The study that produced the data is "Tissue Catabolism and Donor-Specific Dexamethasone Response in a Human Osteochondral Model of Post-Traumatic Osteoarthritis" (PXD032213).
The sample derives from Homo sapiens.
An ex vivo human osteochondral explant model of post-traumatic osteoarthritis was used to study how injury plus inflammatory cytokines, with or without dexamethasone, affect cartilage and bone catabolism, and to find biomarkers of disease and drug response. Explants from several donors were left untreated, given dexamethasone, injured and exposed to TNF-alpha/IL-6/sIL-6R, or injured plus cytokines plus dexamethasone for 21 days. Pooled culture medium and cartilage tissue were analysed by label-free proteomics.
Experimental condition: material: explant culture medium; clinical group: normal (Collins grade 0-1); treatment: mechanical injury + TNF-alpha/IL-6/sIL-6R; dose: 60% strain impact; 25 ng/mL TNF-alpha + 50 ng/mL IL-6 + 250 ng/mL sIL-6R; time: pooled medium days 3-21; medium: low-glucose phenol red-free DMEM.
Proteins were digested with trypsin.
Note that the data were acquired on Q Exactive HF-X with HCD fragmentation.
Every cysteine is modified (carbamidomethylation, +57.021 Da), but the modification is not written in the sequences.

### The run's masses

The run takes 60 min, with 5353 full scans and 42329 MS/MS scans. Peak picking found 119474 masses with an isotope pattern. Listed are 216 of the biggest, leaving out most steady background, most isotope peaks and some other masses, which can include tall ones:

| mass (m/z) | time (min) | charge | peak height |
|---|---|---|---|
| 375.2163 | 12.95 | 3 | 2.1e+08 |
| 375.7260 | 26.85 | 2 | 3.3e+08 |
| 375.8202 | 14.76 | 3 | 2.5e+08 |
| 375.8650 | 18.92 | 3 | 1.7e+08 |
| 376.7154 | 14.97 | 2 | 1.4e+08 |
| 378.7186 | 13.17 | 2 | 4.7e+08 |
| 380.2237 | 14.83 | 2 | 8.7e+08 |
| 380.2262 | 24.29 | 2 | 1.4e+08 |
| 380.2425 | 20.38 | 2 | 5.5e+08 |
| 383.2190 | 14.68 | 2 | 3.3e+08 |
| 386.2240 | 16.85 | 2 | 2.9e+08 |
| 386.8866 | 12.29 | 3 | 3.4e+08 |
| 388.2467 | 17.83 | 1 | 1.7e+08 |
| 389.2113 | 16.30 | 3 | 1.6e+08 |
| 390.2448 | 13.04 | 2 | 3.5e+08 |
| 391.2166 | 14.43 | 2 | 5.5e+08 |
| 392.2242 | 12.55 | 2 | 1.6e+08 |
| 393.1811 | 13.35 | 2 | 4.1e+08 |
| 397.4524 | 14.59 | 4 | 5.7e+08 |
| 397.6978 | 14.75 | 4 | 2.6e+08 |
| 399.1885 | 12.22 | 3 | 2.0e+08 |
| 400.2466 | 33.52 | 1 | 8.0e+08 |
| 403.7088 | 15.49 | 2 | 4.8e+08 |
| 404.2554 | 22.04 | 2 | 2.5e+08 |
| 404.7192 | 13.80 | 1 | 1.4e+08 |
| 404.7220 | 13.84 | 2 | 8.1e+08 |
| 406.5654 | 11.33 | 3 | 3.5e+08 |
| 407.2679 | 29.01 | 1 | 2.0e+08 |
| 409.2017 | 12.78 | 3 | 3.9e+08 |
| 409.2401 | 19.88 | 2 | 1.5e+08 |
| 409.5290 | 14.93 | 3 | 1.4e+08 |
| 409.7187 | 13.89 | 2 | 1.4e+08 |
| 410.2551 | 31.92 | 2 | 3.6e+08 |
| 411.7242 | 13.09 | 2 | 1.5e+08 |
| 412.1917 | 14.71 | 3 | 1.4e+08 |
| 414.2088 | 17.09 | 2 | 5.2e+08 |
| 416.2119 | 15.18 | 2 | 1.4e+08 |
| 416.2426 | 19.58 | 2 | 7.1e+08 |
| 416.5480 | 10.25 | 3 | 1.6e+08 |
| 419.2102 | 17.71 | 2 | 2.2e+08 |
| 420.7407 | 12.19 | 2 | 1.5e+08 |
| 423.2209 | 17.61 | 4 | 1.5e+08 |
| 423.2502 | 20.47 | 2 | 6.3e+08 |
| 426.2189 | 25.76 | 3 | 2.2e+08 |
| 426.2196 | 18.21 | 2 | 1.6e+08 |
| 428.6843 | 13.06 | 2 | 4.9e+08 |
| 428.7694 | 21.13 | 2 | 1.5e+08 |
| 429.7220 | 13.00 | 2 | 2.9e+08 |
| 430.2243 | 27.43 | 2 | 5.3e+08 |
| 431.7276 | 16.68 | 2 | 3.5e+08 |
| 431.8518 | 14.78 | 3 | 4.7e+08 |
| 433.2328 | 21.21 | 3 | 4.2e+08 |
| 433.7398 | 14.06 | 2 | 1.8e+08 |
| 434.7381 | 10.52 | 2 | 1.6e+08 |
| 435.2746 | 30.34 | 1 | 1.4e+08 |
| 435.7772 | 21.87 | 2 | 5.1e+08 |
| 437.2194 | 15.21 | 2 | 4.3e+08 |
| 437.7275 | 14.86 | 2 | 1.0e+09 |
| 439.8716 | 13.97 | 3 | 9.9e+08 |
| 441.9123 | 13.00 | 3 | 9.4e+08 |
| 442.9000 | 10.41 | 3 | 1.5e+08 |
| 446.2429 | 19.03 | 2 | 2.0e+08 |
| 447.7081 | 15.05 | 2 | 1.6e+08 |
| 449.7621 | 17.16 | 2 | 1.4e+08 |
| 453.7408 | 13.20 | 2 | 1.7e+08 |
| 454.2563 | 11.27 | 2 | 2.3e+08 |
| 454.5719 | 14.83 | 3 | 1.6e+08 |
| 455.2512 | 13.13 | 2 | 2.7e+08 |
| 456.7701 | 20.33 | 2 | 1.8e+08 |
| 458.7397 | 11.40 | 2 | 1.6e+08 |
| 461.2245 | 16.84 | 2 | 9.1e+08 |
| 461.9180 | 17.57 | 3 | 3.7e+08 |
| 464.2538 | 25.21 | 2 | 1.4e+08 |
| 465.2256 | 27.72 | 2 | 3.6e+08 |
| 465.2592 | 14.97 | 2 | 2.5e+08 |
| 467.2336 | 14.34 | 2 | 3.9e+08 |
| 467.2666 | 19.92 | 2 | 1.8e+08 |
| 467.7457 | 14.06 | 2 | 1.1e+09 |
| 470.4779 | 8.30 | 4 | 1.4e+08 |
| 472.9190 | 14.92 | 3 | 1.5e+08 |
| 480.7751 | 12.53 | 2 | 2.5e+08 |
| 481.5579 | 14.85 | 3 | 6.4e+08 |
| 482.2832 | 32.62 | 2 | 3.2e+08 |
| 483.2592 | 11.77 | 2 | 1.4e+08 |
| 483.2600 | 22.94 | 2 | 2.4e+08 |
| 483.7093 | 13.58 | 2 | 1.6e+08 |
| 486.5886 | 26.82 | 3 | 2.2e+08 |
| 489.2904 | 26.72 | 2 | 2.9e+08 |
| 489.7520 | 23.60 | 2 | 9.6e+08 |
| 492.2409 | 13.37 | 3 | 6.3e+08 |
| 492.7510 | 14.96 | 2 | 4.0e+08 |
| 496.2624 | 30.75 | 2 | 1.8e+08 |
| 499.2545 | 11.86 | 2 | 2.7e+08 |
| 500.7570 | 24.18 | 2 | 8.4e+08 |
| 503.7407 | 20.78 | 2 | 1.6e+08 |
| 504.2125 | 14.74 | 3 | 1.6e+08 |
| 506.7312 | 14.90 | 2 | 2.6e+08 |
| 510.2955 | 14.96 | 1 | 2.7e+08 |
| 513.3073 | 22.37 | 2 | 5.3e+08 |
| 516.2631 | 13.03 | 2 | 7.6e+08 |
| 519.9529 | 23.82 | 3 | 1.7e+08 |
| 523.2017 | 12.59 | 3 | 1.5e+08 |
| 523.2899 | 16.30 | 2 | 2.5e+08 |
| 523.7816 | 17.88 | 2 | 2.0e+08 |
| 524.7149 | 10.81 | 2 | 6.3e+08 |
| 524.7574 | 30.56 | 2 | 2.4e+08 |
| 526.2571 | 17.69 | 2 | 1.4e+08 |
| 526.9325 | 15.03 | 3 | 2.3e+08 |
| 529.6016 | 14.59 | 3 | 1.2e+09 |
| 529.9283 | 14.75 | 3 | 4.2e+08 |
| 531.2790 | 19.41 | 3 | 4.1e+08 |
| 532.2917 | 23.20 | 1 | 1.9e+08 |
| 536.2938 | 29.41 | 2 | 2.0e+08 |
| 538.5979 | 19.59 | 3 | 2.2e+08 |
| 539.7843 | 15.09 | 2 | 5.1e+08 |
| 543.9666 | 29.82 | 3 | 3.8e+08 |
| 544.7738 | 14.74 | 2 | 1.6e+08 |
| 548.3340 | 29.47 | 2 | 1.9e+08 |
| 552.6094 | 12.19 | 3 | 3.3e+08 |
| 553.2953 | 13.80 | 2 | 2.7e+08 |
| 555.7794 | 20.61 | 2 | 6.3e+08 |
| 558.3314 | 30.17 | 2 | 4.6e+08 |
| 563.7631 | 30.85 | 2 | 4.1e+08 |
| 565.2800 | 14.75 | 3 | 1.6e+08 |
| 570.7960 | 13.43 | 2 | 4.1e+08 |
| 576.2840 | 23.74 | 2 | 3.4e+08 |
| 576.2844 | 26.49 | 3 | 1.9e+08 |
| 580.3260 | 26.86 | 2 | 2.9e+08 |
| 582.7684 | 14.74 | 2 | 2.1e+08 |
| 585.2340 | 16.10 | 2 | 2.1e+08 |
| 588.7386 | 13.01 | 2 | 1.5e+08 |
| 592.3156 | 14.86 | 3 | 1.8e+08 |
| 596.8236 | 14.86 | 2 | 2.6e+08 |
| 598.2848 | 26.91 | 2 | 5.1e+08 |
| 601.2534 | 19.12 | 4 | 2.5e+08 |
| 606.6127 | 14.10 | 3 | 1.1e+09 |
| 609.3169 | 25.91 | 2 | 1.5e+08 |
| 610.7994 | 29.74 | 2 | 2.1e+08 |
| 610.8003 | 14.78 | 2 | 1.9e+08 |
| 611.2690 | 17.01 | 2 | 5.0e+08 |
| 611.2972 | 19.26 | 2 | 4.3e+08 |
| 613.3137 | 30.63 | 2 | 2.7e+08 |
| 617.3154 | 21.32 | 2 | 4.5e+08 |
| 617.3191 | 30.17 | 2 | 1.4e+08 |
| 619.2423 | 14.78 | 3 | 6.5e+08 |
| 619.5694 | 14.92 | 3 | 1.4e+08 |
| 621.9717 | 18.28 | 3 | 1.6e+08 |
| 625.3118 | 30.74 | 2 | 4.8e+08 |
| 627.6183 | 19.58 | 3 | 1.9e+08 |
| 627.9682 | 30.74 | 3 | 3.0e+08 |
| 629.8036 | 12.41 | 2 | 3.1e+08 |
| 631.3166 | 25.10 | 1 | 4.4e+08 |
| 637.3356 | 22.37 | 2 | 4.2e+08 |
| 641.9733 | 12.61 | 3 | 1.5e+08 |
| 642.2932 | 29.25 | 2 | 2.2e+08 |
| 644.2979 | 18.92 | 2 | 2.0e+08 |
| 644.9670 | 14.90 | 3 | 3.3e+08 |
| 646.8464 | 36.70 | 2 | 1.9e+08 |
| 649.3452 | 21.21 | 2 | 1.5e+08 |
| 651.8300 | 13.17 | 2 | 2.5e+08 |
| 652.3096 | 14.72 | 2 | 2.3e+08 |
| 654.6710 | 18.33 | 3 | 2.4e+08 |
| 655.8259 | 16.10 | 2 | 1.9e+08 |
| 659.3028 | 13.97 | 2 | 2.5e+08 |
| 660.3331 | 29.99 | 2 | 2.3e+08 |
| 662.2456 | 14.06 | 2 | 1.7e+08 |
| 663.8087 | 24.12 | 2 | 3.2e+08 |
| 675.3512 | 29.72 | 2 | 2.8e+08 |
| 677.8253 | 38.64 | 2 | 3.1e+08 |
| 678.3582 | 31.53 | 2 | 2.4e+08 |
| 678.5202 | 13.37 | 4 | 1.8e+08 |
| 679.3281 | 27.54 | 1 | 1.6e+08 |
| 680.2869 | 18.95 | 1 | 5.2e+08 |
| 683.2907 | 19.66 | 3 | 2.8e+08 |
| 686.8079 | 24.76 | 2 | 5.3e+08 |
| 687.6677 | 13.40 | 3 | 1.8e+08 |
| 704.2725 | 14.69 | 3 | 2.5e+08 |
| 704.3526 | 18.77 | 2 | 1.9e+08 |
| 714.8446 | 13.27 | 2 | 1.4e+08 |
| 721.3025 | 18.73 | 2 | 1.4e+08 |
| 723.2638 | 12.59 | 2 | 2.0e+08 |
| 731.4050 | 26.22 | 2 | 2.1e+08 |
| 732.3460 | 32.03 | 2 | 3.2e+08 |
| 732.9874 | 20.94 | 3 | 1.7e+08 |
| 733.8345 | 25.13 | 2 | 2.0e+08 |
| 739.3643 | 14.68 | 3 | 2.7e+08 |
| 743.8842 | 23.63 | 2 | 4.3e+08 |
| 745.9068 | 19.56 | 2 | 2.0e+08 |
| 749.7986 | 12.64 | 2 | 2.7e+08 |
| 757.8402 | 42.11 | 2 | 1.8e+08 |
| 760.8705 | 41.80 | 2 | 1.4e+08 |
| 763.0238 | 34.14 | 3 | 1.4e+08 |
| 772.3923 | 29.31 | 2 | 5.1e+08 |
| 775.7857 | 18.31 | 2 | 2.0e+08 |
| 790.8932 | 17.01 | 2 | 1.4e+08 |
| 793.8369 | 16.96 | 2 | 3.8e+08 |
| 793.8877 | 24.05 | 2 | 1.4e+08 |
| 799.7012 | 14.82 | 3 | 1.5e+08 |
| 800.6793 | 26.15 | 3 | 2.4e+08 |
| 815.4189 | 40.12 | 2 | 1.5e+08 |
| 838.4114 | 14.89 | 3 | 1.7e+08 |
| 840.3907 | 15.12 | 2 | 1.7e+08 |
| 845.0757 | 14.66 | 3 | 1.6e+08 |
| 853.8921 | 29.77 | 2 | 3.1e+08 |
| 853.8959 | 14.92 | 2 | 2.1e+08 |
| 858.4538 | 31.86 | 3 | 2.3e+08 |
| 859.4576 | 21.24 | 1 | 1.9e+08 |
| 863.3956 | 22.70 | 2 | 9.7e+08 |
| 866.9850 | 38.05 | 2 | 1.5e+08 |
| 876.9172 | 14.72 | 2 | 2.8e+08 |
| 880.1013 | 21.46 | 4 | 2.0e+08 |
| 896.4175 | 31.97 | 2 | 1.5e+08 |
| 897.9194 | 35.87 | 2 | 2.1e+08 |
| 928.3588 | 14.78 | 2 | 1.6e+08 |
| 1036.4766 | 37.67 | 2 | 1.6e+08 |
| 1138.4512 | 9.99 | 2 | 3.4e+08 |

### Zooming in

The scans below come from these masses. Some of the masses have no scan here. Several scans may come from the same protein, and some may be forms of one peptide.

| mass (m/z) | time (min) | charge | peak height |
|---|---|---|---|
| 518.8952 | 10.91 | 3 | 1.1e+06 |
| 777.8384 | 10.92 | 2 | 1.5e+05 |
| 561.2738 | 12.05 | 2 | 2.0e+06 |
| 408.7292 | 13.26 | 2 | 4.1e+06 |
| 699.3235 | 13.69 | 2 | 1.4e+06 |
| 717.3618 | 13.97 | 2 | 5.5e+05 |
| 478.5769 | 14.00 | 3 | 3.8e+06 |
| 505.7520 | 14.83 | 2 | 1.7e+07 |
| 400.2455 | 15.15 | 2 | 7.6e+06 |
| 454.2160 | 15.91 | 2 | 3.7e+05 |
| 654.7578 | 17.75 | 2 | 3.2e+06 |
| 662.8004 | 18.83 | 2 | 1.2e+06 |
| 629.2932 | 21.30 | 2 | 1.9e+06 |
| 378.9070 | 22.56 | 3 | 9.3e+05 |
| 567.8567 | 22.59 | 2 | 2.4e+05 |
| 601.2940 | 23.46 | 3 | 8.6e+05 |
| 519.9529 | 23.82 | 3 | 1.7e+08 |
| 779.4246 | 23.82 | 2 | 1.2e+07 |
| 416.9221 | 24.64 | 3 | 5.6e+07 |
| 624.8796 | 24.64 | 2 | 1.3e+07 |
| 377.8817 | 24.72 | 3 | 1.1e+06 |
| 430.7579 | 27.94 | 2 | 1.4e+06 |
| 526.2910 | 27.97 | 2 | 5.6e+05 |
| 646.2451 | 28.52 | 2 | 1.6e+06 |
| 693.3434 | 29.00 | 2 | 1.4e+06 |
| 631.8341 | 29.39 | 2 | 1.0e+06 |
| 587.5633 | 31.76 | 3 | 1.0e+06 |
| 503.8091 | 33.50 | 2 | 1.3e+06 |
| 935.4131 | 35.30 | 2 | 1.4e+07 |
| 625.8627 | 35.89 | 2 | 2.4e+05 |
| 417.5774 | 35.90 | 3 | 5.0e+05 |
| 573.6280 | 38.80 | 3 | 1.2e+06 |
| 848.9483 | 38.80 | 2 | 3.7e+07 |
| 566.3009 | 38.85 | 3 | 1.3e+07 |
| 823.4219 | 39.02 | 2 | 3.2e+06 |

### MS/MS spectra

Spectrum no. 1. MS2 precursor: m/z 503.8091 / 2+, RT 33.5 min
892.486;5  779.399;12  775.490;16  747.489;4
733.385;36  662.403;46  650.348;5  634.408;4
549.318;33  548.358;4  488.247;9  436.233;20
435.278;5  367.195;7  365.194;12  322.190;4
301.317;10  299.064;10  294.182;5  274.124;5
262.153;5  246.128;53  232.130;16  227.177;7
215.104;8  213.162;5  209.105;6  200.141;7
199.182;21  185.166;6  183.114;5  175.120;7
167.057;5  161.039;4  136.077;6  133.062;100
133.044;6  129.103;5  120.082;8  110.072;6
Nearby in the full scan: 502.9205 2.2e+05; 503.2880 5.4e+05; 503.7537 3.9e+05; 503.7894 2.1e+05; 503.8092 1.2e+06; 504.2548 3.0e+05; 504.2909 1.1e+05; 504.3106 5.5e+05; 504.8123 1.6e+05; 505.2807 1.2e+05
Possible peptides:
* NLHALILVN | 0.99
Protein: Decorin (DCN, P07585)
Identified fragments:
immonium H: 110.072
y1: 133.062
int LV-CO: 185.166
int LI-CO: 199.182
a2: 200.141
int HA: 209.105
int LV: 213.162
y2-NH3: 215.104
int LI: 227.177
y2: 232.130
int LHA: 322.190
b3: 365.194
b4: 436.233
b5: 549.318
a6: 634.408
b6: 662.403
a7: 747.489
b7: 775.490

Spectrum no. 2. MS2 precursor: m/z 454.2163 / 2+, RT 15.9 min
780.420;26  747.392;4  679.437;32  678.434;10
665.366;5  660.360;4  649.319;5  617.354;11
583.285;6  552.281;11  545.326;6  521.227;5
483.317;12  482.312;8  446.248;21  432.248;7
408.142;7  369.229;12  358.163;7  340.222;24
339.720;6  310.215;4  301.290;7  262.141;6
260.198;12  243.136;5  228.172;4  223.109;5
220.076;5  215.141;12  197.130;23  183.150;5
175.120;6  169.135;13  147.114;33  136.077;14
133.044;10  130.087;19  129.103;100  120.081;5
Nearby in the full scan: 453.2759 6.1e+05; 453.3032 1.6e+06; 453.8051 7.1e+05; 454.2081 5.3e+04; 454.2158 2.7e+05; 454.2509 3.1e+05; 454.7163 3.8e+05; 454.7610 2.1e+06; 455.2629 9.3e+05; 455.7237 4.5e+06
Possible peptides:
* CSDLGLDK | 0.99
Protein: Decorin (DCN, P07585)
Identified fragments:
y1-H2O: 129.103
y1-NH3: 130.087
a1: 133.044
y1: 147.114
a2: 220.076
y2: 262.141
y4: 432.248
y6: 660.360
y7: 747.392

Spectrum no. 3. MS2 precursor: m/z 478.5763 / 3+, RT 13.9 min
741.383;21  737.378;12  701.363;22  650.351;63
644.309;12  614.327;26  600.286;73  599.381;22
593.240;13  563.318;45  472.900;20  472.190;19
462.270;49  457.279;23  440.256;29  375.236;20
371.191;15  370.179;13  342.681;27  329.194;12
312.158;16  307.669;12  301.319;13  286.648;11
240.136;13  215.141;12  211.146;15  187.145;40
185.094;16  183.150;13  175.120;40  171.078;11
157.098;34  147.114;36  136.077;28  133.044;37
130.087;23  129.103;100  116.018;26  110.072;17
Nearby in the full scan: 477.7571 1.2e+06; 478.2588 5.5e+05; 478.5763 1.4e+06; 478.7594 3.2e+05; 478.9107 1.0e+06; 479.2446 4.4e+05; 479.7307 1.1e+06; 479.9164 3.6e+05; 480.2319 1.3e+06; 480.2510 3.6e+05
Possible peptides:
* KPDVCPSSTSSLR | 0.99
Protein: Gamma-interferon-inducible lysosomal thiol reductase (IFI30, P13284)
Identified fragments:
immonium C(cam): 133.044
y1: 175.120
int PDV: 312.158
y3: 375.236
b4: 440.256
y4: 462.270
int PDVC: 472.190
p-NH3 3+: 472.900
y5: 563.318
b5: 600.286
y12-H2O 2+: 644.309
y6: 650.351
y7: 737.378

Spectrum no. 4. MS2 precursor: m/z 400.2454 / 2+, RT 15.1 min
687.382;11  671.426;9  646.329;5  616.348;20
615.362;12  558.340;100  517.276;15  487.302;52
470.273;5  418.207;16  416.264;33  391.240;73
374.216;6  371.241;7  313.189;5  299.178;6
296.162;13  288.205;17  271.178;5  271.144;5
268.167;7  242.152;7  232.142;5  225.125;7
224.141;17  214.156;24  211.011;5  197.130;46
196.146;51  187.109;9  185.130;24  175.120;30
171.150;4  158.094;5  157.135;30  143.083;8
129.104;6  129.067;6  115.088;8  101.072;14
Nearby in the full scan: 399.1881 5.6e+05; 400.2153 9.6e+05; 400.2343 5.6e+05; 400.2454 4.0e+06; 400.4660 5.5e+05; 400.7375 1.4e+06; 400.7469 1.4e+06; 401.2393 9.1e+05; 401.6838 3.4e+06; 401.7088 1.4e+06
Possible peptides:
* QLAAQLR | 0.99
Protein: Interleukin-11 (IL11, P20809)
Identified fragments:
a1: 101.072
int AA-CO: 115.088
int AA: 143.083
int LA-CO: 157.135
y1-NH3: 158.094
y1: 175.120
int LA: 185.130
a2: 214.156
b2-H2O: 224.141
b2-NH3: 225.125
b2: 242.152
int AAQ: 271.144
y2-NH3: 271.178
y2: 288.205
b3-NH3: 296.162
b3: 313.189
p-H2O 2+: 391.240
y3: 416.264
y4-NH3: 470.273
y4: 487.302
y5: 558.340
y6: 671.426

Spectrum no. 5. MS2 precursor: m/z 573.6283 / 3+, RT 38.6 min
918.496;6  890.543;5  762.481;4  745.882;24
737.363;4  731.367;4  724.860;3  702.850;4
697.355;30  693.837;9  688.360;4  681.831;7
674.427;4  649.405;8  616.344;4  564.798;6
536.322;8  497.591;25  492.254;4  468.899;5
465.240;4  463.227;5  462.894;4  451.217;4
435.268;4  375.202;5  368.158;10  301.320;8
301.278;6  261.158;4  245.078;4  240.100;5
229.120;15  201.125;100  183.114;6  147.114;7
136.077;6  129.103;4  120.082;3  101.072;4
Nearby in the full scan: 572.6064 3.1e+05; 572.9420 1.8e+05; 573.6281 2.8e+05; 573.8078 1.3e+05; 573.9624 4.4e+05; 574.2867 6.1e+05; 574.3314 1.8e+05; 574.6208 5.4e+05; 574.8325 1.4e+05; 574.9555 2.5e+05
Possible peptides:
* DLPPDTTLLDLQNNK with a sodium ion in place of a proton (+21.982 Da) (unlocalised) | 0.90
Protein: Decorin (DCN, P07585)
Identified fragments:
immonium Q: 101.072
y1-H2O: 129.103
y1: 147.114
a2: 201.125
b2: 229.120
y2: 261.158
y3: 375.202
y12 3+: 465.240
y13 3+: 497.591
y5: 616.344
y12 2+: 697.355
y6: 731.367
y13-NH3 2+: 737.363
y13 2+: 745.882

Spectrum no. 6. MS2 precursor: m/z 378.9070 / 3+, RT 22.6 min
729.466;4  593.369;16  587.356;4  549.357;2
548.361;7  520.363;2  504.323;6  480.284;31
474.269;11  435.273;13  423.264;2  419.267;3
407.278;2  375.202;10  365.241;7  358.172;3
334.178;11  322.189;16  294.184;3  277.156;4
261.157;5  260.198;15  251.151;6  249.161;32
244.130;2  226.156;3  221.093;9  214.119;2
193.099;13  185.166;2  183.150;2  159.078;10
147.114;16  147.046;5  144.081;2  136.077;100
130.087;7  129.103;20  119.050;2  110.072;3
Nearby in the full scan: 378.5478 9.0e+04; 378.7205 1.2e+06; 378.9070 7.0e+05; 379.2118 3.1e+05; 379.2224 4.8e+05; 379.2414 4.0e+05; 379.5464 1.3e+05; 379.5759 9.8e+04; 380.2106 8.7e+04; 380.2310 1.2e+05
Possible peptides:
* LHALILVNNK | 0.99
Protein: Decorin (DCN, P07585)
Identified fragments:
immonium H: 110.072
y1-H2O: 129.103
y1-NH3: 130.087
y1: 147.114
y2-NH3: 244.130
b2: 251.151
y2: 261.157
y5 2+: 294.184
b3: 322.189
y3-NH3: 358.172
y3: 375.202
a4: 407.278
b4: 435.273
y4: 474.269
a5: 520.363
b5: 548.361
y5: 587.356

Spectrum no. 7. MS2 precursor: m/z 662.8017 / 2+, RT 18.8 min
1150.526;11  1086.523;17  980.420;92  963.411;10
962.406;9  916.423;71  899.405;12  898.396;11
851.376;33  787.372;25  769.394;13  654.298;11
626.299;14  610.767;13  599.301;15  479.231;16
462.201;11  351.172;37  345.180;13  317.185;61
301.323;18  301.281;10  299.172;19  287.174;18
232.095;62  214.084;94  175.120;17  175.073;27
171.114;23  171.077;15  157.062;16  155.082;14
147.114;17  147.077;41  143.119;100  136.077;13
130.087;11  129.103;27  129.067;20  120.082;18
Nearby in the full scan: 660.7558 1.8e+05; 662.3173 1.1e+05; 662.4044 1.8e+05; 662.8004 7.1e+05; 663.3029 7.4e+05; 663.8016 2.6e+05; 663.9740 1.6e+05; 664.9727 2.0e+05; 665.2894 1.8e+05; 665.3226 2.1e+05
Possible peptides:
* SSGIEN(-nh3)GAFQGM(ox)K | 0.70
Protein: Decorin (DCN, P07585), if the peptide is right
Identified fragments:
immonium F: 120.082
int GA: 129.067
y1-H2O: 129.103
y1-NH3: 130.087
int GI-CO: 143.119
a2: 147.077
y1: 147.114
b2-H2O: 157.062
int GI: 171.114
b2: 175.073
b3-H2O: 214.084
b3: 232.095
y3-CH4SO: 287.174
a4: 317.185
b4: 345.180
y3: 351.172
y4-NH3: 462.201
y4: 479.231
y12-NH3 2+: 610.767
y5: 626.299
y8-CH4SO: 787.372
y8: 851.376
y9-CH4SO: 916.423
y9-H2O: 962.406
y9-H2O 13C: 963.411
y9: 980.420
y11-CH4SO: 1086.523
y11: 1150.526

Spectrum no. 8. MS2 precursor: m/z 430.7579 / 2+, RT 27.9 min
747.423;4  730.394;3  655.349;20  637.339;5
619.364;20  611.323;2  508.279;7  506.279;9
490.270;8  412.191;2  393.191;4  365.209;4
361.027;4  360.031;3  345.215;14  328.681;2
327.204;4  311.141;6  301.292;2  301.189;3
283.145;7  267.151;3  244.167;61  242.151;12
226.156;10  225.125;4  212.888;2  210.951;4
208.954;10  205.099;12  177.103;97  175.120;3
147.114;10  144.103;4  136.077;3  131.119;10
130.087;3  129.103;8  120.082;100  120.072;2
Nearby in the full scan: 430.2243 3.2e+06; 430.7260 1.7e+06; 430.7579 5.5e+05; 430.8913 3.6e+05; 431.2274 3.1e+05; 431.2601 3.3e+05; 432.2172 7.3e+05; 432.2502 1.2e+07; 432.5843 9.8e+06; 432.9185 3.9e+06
Possible peptides:
* LQLLMSR | 0.90
Protein: Interleukin-11 (IL11, P20809)
Identified fragments:
y1: 175.120
b2-NH3: 225.125
b2: 242.151
y6-H2O 2+: 365.209
y3: 393.191
y4: 506.279
y5: 619.364
y6-NH3: 730.394
y6: 747.423

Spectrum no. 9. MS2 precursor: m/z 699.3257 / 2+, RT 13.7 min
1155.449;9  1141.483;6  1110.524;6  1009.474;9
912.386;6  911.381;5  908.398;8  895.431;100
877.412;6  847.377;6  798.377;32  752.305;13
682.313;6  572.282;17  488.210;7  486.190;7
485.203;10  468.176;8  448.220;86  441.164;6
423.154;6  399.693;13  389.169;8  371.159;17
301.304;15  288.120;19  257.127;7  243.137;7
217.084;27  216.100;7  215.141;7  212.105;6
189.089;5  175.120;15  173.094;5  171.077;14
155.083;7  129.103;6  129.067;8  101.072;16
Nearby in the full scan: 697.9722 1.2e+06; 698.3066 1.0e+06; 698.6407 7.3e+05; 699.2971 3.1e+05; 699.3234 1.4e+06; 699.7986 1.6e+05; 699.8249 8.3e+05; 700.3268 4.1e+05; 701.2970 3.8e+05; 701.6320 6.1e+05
Possible peptides:
* TDATNPPEGPQDR | 0.99
Protein: Stanniocalcin-2 (STC2, O76061)
Identified fragments:
immonium Q: 101.072
int GP: 155.083
int AT: 173.094
y1: 175.120
a2: 189.089
int NP: 212.105
int TN: 216.100
b2: 217.084
b3: 288.120
b4-H2O: 371.159
b4: 389.169
y7 2+: 399.693
y8 2+: 448.220
b5-H2O: 485.203
b5-NH3: 486.190
y5: 572.282
y7: 798.377
y8: 895.431
y9: 1009.474
y10: 1110.524

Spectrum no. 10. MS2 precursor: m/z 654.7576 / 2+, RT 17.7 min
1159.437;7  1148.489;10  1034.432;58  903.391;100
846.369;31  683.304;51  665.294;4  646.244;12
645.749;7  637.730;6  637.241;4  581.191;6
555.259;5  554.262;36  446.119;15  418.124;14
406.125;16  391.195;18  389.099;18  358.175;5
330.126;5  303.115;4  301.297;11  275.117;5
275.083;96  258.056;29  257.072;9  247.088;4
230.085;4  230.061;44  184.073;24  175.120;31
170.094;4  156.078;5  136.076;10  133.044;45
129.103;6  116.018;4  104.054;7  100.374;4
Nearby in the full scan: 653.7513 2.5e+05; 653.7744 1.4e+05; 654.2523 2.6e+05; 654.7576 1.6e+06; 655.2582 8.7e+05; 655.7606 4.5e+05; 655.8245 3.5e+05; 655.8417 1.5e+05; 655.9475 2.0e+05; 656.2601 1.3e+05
Possible peptides:
* CNMGYEYSER | 0.99
Protein: Complement factor H (CFH, P08603)
Identified fragments:
immonium M: 104.054
a1: 133.044
immonium Y: 136.076
y1: 175.120
a2: 247.088
b2-H2O: 257.072
b2-NH3: 258.056
b2: 275.083
int NMG: 303.115
b3-NH3: 389.099
y3: 391.195
b3: 406.125
b4-NH3: 446.119
y4: 554.262
p-H2O 2+: 645.749
p-NH3 2+: 646.244
y5-H2O: 665.294
y5: 683.304
y6: 846.369
y7: 903.391
y8: 1034.432

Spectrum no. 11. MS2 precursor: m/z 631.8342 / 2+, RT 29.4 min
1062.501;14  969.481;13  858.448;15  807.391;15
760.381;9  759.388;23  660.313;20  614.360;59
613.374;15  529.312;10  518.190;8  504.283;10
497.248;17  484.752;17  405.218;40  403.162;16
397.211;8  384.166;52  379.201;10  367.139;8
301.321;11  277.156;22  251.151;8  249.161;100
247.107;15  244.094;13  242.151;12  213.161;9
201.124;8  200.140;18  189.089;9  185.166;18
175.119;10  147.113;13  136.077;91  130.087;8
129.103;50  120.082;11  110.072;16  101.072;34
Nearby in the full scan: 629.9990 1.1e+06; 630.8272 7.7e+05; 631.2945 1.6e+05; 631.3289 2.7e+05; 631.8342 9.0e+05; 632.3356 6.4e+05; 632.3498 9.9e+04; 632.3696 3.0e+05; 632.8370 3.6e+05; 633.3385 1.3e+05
Possible peptides:
* YIQVVYLHNN | 0.99
Protein: Decorin (DCN, P07585)
Identified fragments:
immonium Q: 101.072
immonium H: 110.072
immonium Y: 136.077
int IQ: 242.151
y2: 247.107
a2: 249.161
int LH: 251.151
b2: 277.156
y3-NH3: 367.139
y3: 384.166
b3: 405.218
y4: 497.248
b4: 504.283
y5: 660.313
y6: 759.388
y7: 858.448
y8-NH3: 969.481

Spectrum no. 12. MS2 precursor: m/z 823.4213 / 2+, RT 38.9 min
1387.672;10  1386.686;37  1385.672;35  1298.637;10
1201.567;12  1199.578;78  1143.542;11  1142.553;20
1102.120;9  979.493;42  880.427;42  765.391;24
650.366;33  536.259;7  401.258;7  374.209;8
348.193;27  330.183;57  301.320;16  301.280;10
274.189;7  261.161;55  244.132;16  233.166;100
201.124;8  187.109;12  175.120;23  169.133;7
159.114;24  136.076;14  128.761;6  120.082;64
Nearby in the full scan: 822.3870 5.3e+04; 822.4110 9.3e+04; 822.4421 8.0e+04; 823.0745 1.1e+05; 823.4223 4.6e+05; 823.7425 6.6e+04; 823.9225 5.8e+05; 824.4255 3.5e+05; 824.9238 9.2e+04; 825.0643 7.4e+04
Possible peptides:
* FISVGYVDDTQFVR | 0.99
Protein: HLA class I histocompatibility antigen, C alpha chain (HLA-C, P10321) (or a close relative)
Identified fragments:
immonium F: 120.082
immonium Y: 136.076
int SV-CO: 159.114
y1: 175.120
int SV: 187.109
int IS: 201.124
a2: 233.166
int SVG: 244.132
b2: 261.161
y2: 274.189
b3-H2O: 330.183
b3: 348.193
y5: 650.366
y6: 765.391
y7: 880.427
y8: 979.493
y9: 1142.553
y10: 1199.578
y11: 1298.637
y12: 1385.672
y12 13C: 1386.686

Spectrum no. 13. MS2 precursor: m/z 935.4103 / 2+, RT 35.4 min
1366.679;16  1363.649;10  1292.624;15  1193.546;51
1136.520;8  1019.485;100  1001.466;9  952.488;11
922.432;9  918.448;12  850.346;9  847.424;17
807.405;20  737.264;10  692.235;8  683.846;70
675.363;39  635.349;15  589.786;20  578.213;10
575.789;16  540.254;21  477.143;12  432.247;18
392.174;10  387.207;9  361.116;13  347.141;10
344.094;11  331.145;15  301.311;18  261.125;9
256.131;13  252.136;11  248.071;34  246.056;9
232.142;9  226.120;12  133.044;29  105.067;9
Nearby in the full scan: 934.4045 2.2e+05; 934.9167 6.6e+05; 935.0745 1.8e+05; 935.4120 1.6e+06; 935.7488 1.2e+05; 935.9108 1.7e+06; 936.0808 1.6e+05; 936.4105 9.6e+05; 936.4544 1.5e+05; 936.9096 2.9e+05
Possible peptides:
* SCDNPYIPN(deam)GDYSPLR at M+1 | 0.75
Protein: Complement factor H (CFH, P08603), if the peptide is right
Identified fragments:
immonium C(cam): 133.044
b2: 248.071
b4: 477.143
y5: 635.349
b6: 737.264
y7: 807.405
b7: 850.346
y8: 922.432
y9-H2O: 1001.466
y9: 1019.485

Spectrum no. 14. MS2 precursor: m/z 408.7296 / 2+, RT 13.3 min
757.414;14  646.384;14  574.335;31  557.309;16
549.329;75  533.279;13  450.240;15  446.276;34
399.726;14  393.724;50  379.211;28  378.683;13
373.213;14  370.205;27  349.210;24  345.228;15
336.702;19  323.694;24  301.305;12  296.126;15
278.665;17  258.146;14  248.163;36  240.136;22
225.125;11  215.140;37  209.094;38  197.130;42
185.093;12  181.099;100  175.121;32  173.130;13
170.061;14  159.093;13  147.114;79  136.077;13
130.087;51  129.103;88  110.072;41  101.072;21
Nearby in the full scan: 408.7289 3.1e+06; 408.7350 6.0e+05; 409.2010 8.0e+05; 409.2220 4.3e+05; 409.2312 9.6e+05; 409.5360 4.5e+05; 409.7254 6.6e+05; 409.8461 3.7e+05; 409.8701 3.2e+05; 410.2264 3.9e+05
Possible peptides:
* TSIAAPEK | 0.70
Protein: POU domain, class 4, transcription factor 1 (POU4F1, Q01851) (or a close relative), if the peptide is right
Identified fragments:
y1-H2O: 129.103
y1-NH3: 130.087
y1: 147.114
y5 2+: 258.146
b4: 373.213
p-H2O 2+: 399.726

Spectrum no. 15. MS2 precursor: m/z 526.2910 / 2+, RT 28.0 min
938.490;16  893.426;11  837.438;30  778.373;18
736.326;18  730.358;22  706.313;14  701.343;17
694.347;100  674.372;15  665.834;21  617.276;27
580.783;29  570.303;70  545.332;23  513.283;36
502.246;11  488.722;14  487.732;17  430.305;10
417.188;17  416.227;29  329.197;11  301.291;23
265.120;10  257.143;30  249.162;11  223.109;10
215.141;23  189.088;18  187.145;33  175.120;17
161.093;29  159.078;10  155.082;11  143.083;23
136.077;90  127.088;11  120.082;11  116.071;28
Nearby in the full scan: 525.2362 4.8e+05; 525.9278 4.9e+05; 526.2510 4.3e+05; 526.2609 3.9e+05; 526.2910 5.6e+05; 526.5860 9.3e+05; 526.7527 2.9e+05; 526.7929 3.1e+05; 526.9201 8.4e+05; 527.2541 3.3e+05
Possible peptides:
* LTYEN(deam)GLLK | 0.99
Protein: Cation-independent mannose-6-phosphate receptor (IGF2R, P11717)
Identified fragments:
immonium Y: 136.077
a2: 187.145
b2: 215.141
y4: 430.305
y5: 545.332
y6: 674.372
y7: 837.438
y8: 938.490

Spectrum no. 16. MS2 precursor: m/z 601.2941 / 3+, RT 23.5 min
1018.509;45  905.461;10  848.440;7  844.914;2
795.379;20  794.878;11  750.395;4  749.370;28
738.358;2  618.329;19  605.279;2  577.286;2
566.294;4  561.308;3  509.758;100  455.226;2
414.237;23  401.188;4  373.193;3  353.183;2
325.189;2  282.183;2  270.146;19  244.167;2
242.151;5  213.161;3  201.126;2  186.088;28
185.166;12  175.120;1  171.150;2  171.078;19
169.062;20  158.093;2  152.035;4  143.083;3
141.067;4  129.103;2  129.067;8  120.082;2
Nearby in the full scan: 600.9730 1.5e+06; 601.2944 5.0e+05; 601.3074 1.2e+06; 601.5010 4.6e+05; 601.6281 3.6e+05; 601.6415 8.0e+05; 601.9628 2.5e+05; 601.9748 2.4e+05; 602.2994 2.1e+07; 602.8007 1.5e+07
Possible peptides:
* ISVVGSSDFCPPGHNTK | 0.55
Protein: Decorin (DCN, P07585), if the peptide is right
Identified fragments:
immonium F: 120.082
y1-H2O: 129.103
b2: 201.126
b3-H2O: 282.183
y7: 750.395

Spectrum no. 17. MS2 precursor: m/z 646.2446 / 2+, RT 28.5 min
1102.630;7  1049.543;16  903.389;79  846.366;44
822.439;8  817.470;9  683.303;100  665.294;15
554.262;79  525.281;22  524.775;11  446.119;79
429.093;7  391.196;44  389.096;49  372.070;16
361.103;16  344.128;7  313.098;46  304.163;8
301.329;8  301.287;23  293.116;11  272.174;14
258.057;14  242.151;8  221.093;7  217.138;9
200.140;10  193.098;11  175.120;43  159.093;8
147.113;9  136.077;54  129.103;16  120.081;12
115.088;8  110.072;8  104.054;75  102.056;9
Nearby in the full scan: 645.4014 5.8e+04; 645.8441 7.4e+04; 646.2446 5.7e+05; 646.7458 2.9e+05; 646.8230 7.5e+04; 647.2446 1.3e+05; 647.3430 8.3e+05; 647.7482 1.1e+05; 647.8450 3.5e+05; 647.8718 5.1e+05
Compared with scan 10, the neutral mass is about 17.03 Da lighter. The peaks in common include that scan's y1, y3, y4, y5, y6 and y7. Shifted by that mass: scan 10's b2 to 258.057, b3 to 389.096.
Possible peptides:
* CN(-nh3)MGYEYSER | 0.70
Protein: Complement factor H (CFH, P08603), if the peptide is right
Identified fragments:
immonium E: 102.056
immonium M: 104.054
immonium Y: 136.077
y1: 175.120
int GY-CO: 193.098
int GY: 221.093
b2: 258.057
int YE: 293.116
y2: 304.163
a3: 361.103
b3-NH3: 372.070
b3: 389.096
y3: 391.196
b4-NH3: 429.093
b4: 446.119
y4: 554.262
y5-H2O: 665.294
y5: 683.303
y6: 846.366
y7: 903.389

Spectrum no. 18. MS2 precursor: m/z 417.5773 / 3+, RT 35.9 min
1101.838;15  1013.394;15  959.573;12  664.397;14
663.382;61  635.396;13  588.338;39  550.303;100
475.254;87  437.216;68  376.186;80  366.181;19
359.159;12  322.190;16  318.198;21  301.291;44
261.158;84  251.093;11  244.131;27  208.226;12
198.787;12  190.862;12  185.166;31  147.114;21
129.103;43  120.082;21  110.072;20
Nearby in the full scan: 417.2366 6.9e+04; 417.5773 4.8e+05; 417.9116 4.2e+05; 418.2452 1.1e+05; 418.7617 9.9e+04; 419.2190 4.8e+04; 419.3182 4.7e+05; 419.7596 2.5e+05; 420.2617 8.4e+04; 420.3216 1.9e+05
Possible peptides:
* N(deam)LHALILVN(deam)NK | 0.95
Protein: Decorin (DCN, P07585)
Identified fragments:
immonium H: 110.072
y1-H2O: 129.103
y1: 147.114
y2-NH3: 244.131
y2: 261.158
int LHA: 322.190
y3-NH3: 359.159
b3: 366.181
y3: 376.186
b4: 437.216
y4: 475.254
b5: 550.303
y5: 588.338
a6: 635.396
b6: 663.382

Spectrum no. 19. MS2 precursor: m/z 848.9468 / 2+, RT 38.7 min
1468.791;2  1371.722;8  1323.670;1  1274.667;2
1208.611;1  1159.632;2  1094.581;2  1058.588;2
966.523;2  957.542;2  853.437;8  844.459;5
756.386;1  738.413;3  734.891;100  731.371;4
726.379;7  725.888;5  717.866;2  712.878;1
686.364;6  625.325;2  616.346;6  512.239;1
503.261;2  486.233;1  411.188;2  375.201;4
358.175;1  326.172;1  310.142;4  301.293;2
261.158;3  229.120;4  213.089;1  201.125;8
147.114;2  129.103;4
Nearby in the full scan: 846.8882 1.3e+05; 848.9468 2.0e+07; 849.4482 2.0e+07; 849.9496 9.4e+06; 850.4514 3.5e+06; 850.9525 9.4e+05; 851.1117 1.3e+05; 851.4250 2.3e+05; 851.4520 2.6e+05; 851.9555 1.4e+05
Compared with scan 5, the neutral mass is about 21.98 Da lighter. Recurring here: that scan's b2, y1, y2, y3, y5 and y6. Moved by the same mass, divided by the ion's charge: that scan's y12 2+ to 686.364, y13 2+ to 734.891.
Possible peptides:
* DLPPDTTLLDLQNNK | 0.99
Protein: Decorin (DCN, P07585)
Identified fragments:
y1-H2O: 129.103
y1: 147.114
a2: 201.125
int PD: 213.089
b2: 229.120
y2: 261.158
int PPD: 310.142
b3: 326.172
y3-NH3: 358.175
y3: 375.201
int PPDT: 411.188
y4-NH3: 486.233
y4: 503.261
int PPDTT: 512.239
y5: 616.346
int PPDTTL: 625.325
y12 2+: 686.364
y13-H2O 2+: 725.888
y13-NH3 2+: 726.379
y6: 731.371
y13 2+: 734.891
y7: 844.459
b8: 853.437
y8: 957.542
b9: 966.523
y9: 1058.588
y10: 1159.632
y11: 1274.667
y12: 1371.722

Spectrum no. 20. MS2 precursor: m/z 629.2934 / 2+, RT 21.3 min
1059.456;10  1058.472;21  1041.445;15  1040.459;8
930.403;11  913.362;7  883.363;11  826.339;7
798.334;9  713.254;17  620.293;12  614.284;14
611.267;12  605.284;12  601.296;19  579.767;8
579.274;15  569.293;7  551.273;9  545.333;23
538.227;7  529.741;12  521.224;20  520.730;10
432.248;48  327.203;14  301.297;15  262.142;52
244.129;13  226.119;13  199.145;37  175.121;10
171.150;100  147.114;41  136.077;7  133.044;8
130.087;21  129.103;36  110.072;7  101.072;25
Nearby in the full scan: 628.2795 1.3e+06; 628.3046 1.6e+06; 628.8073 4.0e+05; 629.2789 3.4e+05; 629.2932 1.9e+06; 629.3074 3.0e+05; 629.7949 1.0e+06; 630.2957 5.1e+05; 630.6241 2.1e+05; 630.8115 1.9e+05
Relative to scan 2, this peptide measures about 350.15 Da heavier. The peaks in common include that scan's y1, y2 and y4.
Possible peptides:
* VVQCSDLGLDK + an aluminium ion in place of three protons (+23.958 Da) (site open) | 0.90
Protein: Decorin (DCN, P07585)
Identified fragments:
immonium Q: 101.072
y1-H2O: 129.103
y1-NH3: 130.087
immonium C(cam): 133.044
y1: 147.114
a2: 171.150
b2: 199.145
y2-H2O: 244.129
y2: 262.142
b3: 327.203
y4: 432.248
y9-H2O 2+: 521.224
y5: 545.333
p-H2O 2+: 620.293
b6: 713.254
b7: 826.339
b8: 883.363

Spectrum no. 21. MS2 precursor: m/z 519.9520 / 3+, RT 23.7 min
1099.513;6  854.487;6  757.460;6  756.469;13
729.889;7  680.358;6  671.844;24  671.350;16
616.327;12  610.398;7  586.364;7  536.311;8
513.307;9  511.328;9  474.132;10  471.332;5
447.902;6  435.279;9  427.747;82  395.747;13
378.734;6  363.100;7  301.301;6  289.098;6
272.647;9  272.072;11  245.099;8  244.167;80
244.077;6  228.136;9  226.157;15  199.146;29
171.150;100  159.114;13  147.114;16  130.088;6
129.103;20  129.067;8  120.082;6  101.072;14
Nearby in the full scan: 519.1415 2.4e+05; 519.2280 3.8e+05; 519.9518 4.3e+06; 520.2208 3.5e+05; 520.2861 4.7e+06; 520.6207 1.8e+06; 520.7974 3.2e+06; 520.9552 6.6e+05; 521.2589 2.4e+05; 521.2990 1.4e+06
Possible peptides:
* VVQCSDLGLDKVPK | 0.99
Protein: Decorin (DCN, P07585)
Identified fragments:
immonium Q: 101.072
y1-H2O: 129.103
y1-NH3: 130.088
y1: 147.114
a2: 171.150
b2: 199.146
y2-H2O: 226.157
int VQ: 228.136
y2: 244.167
int QC: 289.098
int CSD: 363.100
y7 2+: 378.734
y8 2+: 435.279
y4: 471.332
y10 2+: 536.311
y5: 586.364
y11 2+: 616.327
y12-H2O 2+: 671.350
y12-NH3 2+: 671.844
y12 2+: 680.358
y13 2+: 729.889
y7: 756.469

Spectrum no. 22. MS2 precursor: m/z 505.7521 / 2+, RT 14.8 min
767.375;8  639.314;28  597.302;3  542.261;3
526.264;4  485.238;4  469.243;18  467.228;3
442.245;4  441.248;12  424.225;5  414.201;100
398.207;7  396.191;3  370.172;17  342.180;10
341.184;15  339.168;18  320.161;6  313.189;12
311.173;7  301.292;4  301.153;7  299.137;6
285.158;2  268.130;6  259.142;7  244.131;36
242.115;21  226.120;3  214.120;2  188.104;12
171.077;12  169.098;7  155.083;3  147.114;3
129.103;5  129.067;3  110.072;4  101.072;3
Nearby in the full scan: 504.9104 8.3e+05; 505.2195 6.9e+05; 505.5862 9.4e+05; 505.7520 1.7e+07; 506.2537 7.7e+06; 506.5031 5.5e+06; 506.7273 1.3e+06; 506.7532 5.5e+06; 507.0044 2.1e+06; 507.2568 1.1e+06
Possible peptides: no peptide assigned

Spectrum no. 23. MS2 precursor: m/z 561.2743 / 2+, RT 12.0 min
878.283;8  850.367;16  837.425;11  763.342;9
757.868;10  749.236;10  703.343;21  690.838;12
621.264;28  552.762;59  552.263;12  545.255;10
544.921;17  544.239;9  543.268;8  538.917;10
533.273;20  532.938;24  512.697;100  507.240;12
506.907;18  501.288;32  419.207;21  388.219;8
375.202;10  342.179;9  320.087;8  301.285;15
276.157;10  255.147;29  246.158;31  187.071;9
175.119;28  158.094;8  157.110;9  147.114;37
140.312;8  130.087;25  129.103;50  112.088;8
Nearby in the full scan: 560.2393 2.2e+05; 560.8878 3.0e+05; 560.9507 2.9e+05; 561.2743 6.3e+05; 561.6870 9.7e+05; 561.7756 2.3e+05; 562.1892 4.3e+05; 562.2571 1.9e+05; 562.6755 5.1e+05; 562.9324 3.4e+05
Possible peptides:
* RFDSDAASPR | 0.99
Protein: HLA class I histocompatibility antigen, C alpha chain (HLA-C, P10321) (or a close relative)
Identified fragments:
immonium R-NH3: 112.088
y1-H2O: 157.110
y1-NH3: 158.094
y1: 175.119
y2-NH3: 255.147
y3-NH3: 342.179
b3: 419.207
p-H2O 2+: 552.263
p-NH3 2+: 552.762
b5: 621.264
y7: 703.343
b7: 763.342
b8: 850.367

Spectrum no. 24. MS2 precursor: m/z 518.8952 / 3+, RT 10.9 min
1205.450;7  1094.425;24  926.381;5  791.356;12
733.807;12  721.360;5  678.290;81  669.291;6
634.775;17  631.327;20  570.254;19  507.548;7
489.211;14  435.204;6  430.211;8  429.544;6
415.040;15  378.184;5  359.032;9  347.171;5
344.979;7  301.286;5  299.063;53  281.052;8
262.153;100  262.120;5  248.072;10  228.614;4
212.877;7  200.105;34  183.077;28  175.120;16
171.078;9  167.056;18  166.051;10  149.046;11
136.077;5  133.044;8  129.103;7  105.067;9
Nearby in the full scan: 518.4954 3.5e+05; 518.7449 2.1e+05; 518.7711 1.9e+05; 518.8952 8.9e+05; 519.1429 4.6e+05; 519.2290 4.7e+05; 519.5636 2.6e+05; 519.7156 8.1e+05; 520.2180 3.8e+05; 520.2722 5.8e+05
Possible peptides:
* AQSEGRPCEYN(deam)SR | 0.99
Protein: CCN family member 1 (CCN1, O00622)
Identified fragments:
immonium C(cam): 133.044
immonium Y: 136.077
y1: 175.120
b2-NH3: 183.077
b2: 200.105
y2: 262.153
int SEGR: 430.211
y9 2+: 570.254
y10 2+: 634.775
y5: 669.291
y11 2+: 678.290
y12-NH3 2+: 733.807
y7: 926.381

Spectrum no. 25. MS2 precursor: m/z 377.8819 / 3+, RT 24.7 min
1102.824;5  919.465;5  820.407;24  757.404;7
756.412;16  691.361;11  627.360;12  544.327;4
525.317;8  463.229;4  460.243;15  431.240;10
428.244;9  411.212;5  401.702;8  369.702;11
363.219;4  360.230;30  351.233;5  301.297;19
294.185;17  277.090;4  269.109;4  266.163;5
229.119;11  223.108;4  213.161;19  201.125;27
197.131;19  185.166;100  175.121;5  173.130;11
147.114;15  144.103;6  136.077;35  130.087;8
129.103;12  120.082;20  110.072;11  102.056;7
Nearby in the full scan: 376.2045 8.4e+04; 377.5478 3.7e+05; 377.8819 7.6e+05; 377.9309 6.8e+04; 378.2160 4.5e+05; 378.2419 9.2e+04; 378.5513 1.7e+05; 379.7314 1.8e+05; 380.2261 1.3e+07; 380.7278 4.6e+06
Possible peptides:
* VIVEM(ox)IHFK | 0.99
Protein: Stanniocalcin-2 (STC2, O76061)
Identified fragments:
immonium E: 102.056
immonium H: 110.072
immonium F: 120.082
y1-H2O: 129.103
y1-NH3: 130.087
y1: 147.114
a2: 185.166
int VE-CO: 201.125
b2: 213.161
int VE: 229.119
y2: 294.185
y6-H2O 2+: 401.702
y7-CH4SO 2+: 428.244
y3: 431.240
y7 2+: 460.243
y4: 544.327
y5: 691.361
y6-CH4SO: 756.412
y6: 820.407
y7: 919.465

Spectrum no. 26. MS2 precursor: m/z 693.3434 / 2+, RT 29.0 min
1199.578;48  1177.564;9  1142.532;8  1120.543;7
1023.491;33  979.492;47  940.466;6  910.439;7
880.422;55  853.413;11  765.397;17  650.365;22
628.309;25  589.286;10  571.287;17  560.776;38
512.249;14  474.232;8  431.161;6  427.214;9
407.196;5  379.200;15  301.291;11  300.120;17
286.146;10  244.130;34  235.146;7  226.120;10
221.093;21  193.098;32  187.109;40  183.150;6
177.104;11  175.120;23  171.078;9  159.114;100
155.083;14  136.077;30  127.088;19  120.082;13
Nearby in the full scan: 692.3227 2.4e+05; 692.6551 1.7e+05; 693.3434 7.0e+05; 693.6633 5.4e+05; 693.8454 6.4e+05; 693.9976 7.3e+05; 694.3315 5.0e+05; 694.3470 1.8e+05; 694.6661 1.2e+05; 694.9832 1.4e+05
Compared with scan 12, the neutral mass is about 260.16 Da lighter. Shared peaks include that scan's y1, y5, y6, y7, y8 and y10.
Possible peptides:
* SVGYVDDTQFVR | 0.99
Protein: HLA class I histocompatibility antigen, C alpha chain (HLA-C, P10321) (or a close relative)
Identified fragments:
immonium F: 120.082
immonium Y: 136.077
a2: 159.114
y1: 175.120
b2: 187.109
int GY-CO: 193.098
int GY: 221.093
b3-H2O: 226.120
b3: 244.130
a4: 379.200
b4: 407.196
y5: 650.365
y6: 765.397
y7: 880.422
y8: 979.492
y10: 1199.578

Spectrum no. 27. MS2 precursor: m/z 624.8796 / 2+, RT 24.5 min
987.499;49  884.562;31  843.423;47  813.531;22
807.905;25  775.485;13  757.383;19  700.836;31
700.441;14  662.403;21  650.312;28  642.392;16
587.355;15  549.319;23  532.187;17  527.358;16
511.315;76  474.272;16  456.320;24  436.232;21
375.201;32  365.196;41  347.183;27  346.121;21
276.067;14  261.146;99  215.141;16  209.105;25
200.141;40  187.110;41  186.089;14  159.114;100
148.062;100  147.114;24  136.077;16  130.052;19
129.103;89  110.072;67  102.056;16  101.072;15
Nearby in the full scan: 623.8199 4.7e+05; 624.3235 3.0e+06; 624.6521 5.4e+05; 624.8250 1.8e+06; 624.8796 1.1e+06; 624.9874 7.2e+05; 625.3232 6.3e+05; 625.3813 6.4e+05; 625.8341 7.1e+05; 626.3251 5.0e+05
Relative to scan 6, this peptide measures about 114.05 Da heavier. Recurring here: that scan's y1, y3, y4 and y5. Shifted by that mass: that scan's b2 to 365.196 (b3 here), b3 to 436.232 (b4 here), b4 to 549.319 (b5 here), b5 to 662.403 (b6 here).
Possible peptides:
* NLHALILVNNK | 0.99
Protein: Decorin (DCN, P07585)
Identified fragments:
immonium H: 110.072
y1-H2O: 129.103
y1: 147.114
a2: 200.141
b3-H2O: 347.183
b3: 365.196
y3: 375.201
b4: 436.232
y4: 474.272
y9 2+: 511.315
b5: 549.319
y5: 587.355
b6: 662.403
y6: 700.441
b7: 775.485
y7: 813.531
y8: 884.562

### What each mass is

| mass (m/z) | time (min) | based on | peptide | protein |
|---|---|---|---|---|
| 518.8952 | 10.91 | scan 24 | AQSEGRPCEYN(deam)SR | CCN1 |
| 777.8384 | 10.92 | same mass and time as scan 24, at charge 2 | AQSEGRPCEYN(deam)SR | CCN1 |
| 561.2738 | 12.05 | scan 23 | RFDSDAASPR | HLA-C (or a close relative) |
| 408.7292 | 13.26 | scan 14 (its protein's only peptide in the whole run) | TSIAAPEK (uncertain) | POU4F1 (or a close relative), if the peptide is right (rests on one peptide) |
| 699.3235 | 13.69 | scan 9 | TDATNPPEGPQDR | STC2 |
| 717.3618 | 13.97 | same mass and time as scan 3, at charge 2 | KPDVCPSSTSSLR | IFI30 |
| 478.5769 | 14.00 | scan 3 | KPDVCPSSTSSLR | IFI30 |
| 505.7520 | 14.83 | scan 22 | unlabelled | - |
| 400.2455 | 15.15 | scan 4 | QLAAQLR | IL11 |
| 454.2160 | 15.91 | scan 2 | CSDLGLDK | DCN |
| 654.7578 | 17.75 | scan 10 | CNMGYEYSER | CFH |
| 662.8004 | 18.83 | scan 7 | SSGIEN(-nh3)GAFQGM(ox)K (uncertain) | DCN, if the peptide is right |
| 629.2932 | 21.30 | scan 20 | VVQCSDLGLDK with an aluminium ion in place of three protons (+23.958 Da); the site is not settled | DCN |
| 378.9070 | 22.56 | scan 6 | LHALILVNNK | DCN |
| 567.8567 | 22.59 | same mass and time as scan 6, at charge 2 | LHALILVNNK | DCN |
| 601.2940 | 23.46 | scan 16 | ISVVGSSDFCPPGHNTK (uncertain) | DCN, if the peptide is right |
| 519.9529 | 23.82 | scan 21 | VVQCSDLGLDKVPK | DCN |
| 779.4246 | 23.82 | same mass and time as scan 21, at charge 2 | VVQCSDLGLDKVPK | DCN |
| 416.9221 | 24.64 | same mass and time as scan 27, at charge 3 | NLHALILVNNK | DCN |
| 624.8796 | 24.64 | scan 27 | NLHALILVNNK | DCN |
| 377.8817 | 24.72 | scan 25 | VIVEM(ox)IHFK | STC2 |
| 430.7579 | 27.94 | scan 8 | LQLLMSR | IL11 |
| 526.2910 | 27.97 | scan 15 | LTYEN(deam)GLLK | IGF2R |
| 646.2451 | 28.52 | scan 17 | CN(-nh3)MGYEYSER (uncertain) | CFH, if the peptide is right |
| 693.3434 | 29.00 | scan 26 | SVGYVDDTQFVR | HLA-C (or a close relative) |
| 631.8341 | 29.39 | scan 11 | YIQVVYLHNN | DCN |
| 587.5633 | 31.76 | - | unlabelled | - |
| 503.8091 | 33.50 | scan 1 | NLHALILVN | DCN |
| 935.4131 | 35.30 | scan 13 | SCDNPYIPN(deam)GDYSPLR at M+1 (uncertain) | CFH, if the peptide is right |
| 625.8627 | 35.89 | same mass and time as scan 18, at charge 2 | N(deam)LHALILVN(deam)NK | DCN |
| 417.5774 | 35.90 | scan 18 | N(deam)LHALILVN(deam)NK | DCN |
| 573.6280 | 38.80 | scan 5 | DLPPDTTLLDLQNNK with a sodium ion in place of a proton (+21.982 Da); the site is not settled | DCN |
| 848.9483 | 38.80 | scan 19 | DLPPDTTLLDLQNNK | DCN |
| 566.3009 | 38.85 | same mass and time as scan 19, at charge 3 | DLPPDTTLLDLQNNK | DCN |
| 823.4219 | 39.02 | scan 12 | FISVGYVDDTQFVR | HLA-C (or a close relative) |

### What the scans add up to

- Scans 1, 2, 5, 6, 11, 18, 19, 20, 21 and 27: 8 peptides of Decorin (DCN, P07585). These scans cover residues 64-92, 106-116 and 293-302 of its 359 residues. Scans 7 and 16 may belong here too.
- Scans 4 and 8: 2 peptides of Interleukin-11 (IL11, P20809). These scans cover residues 55-61 and 140-146 of its 199 residues.
- Scans 9 and 25: 2 peptides of Stanniocalcin-2 (STC2, O76061). These scans cover residues 25-37 and 155-163 of its 302 residues.
- Scans 12, 23 and 26: 3 peptides of HLA class I histocompatibility antigen, C alpha chain (HLA-C, P10321). These scans cover residues 46-68 of its 366 residues. Each could also come from a close relative.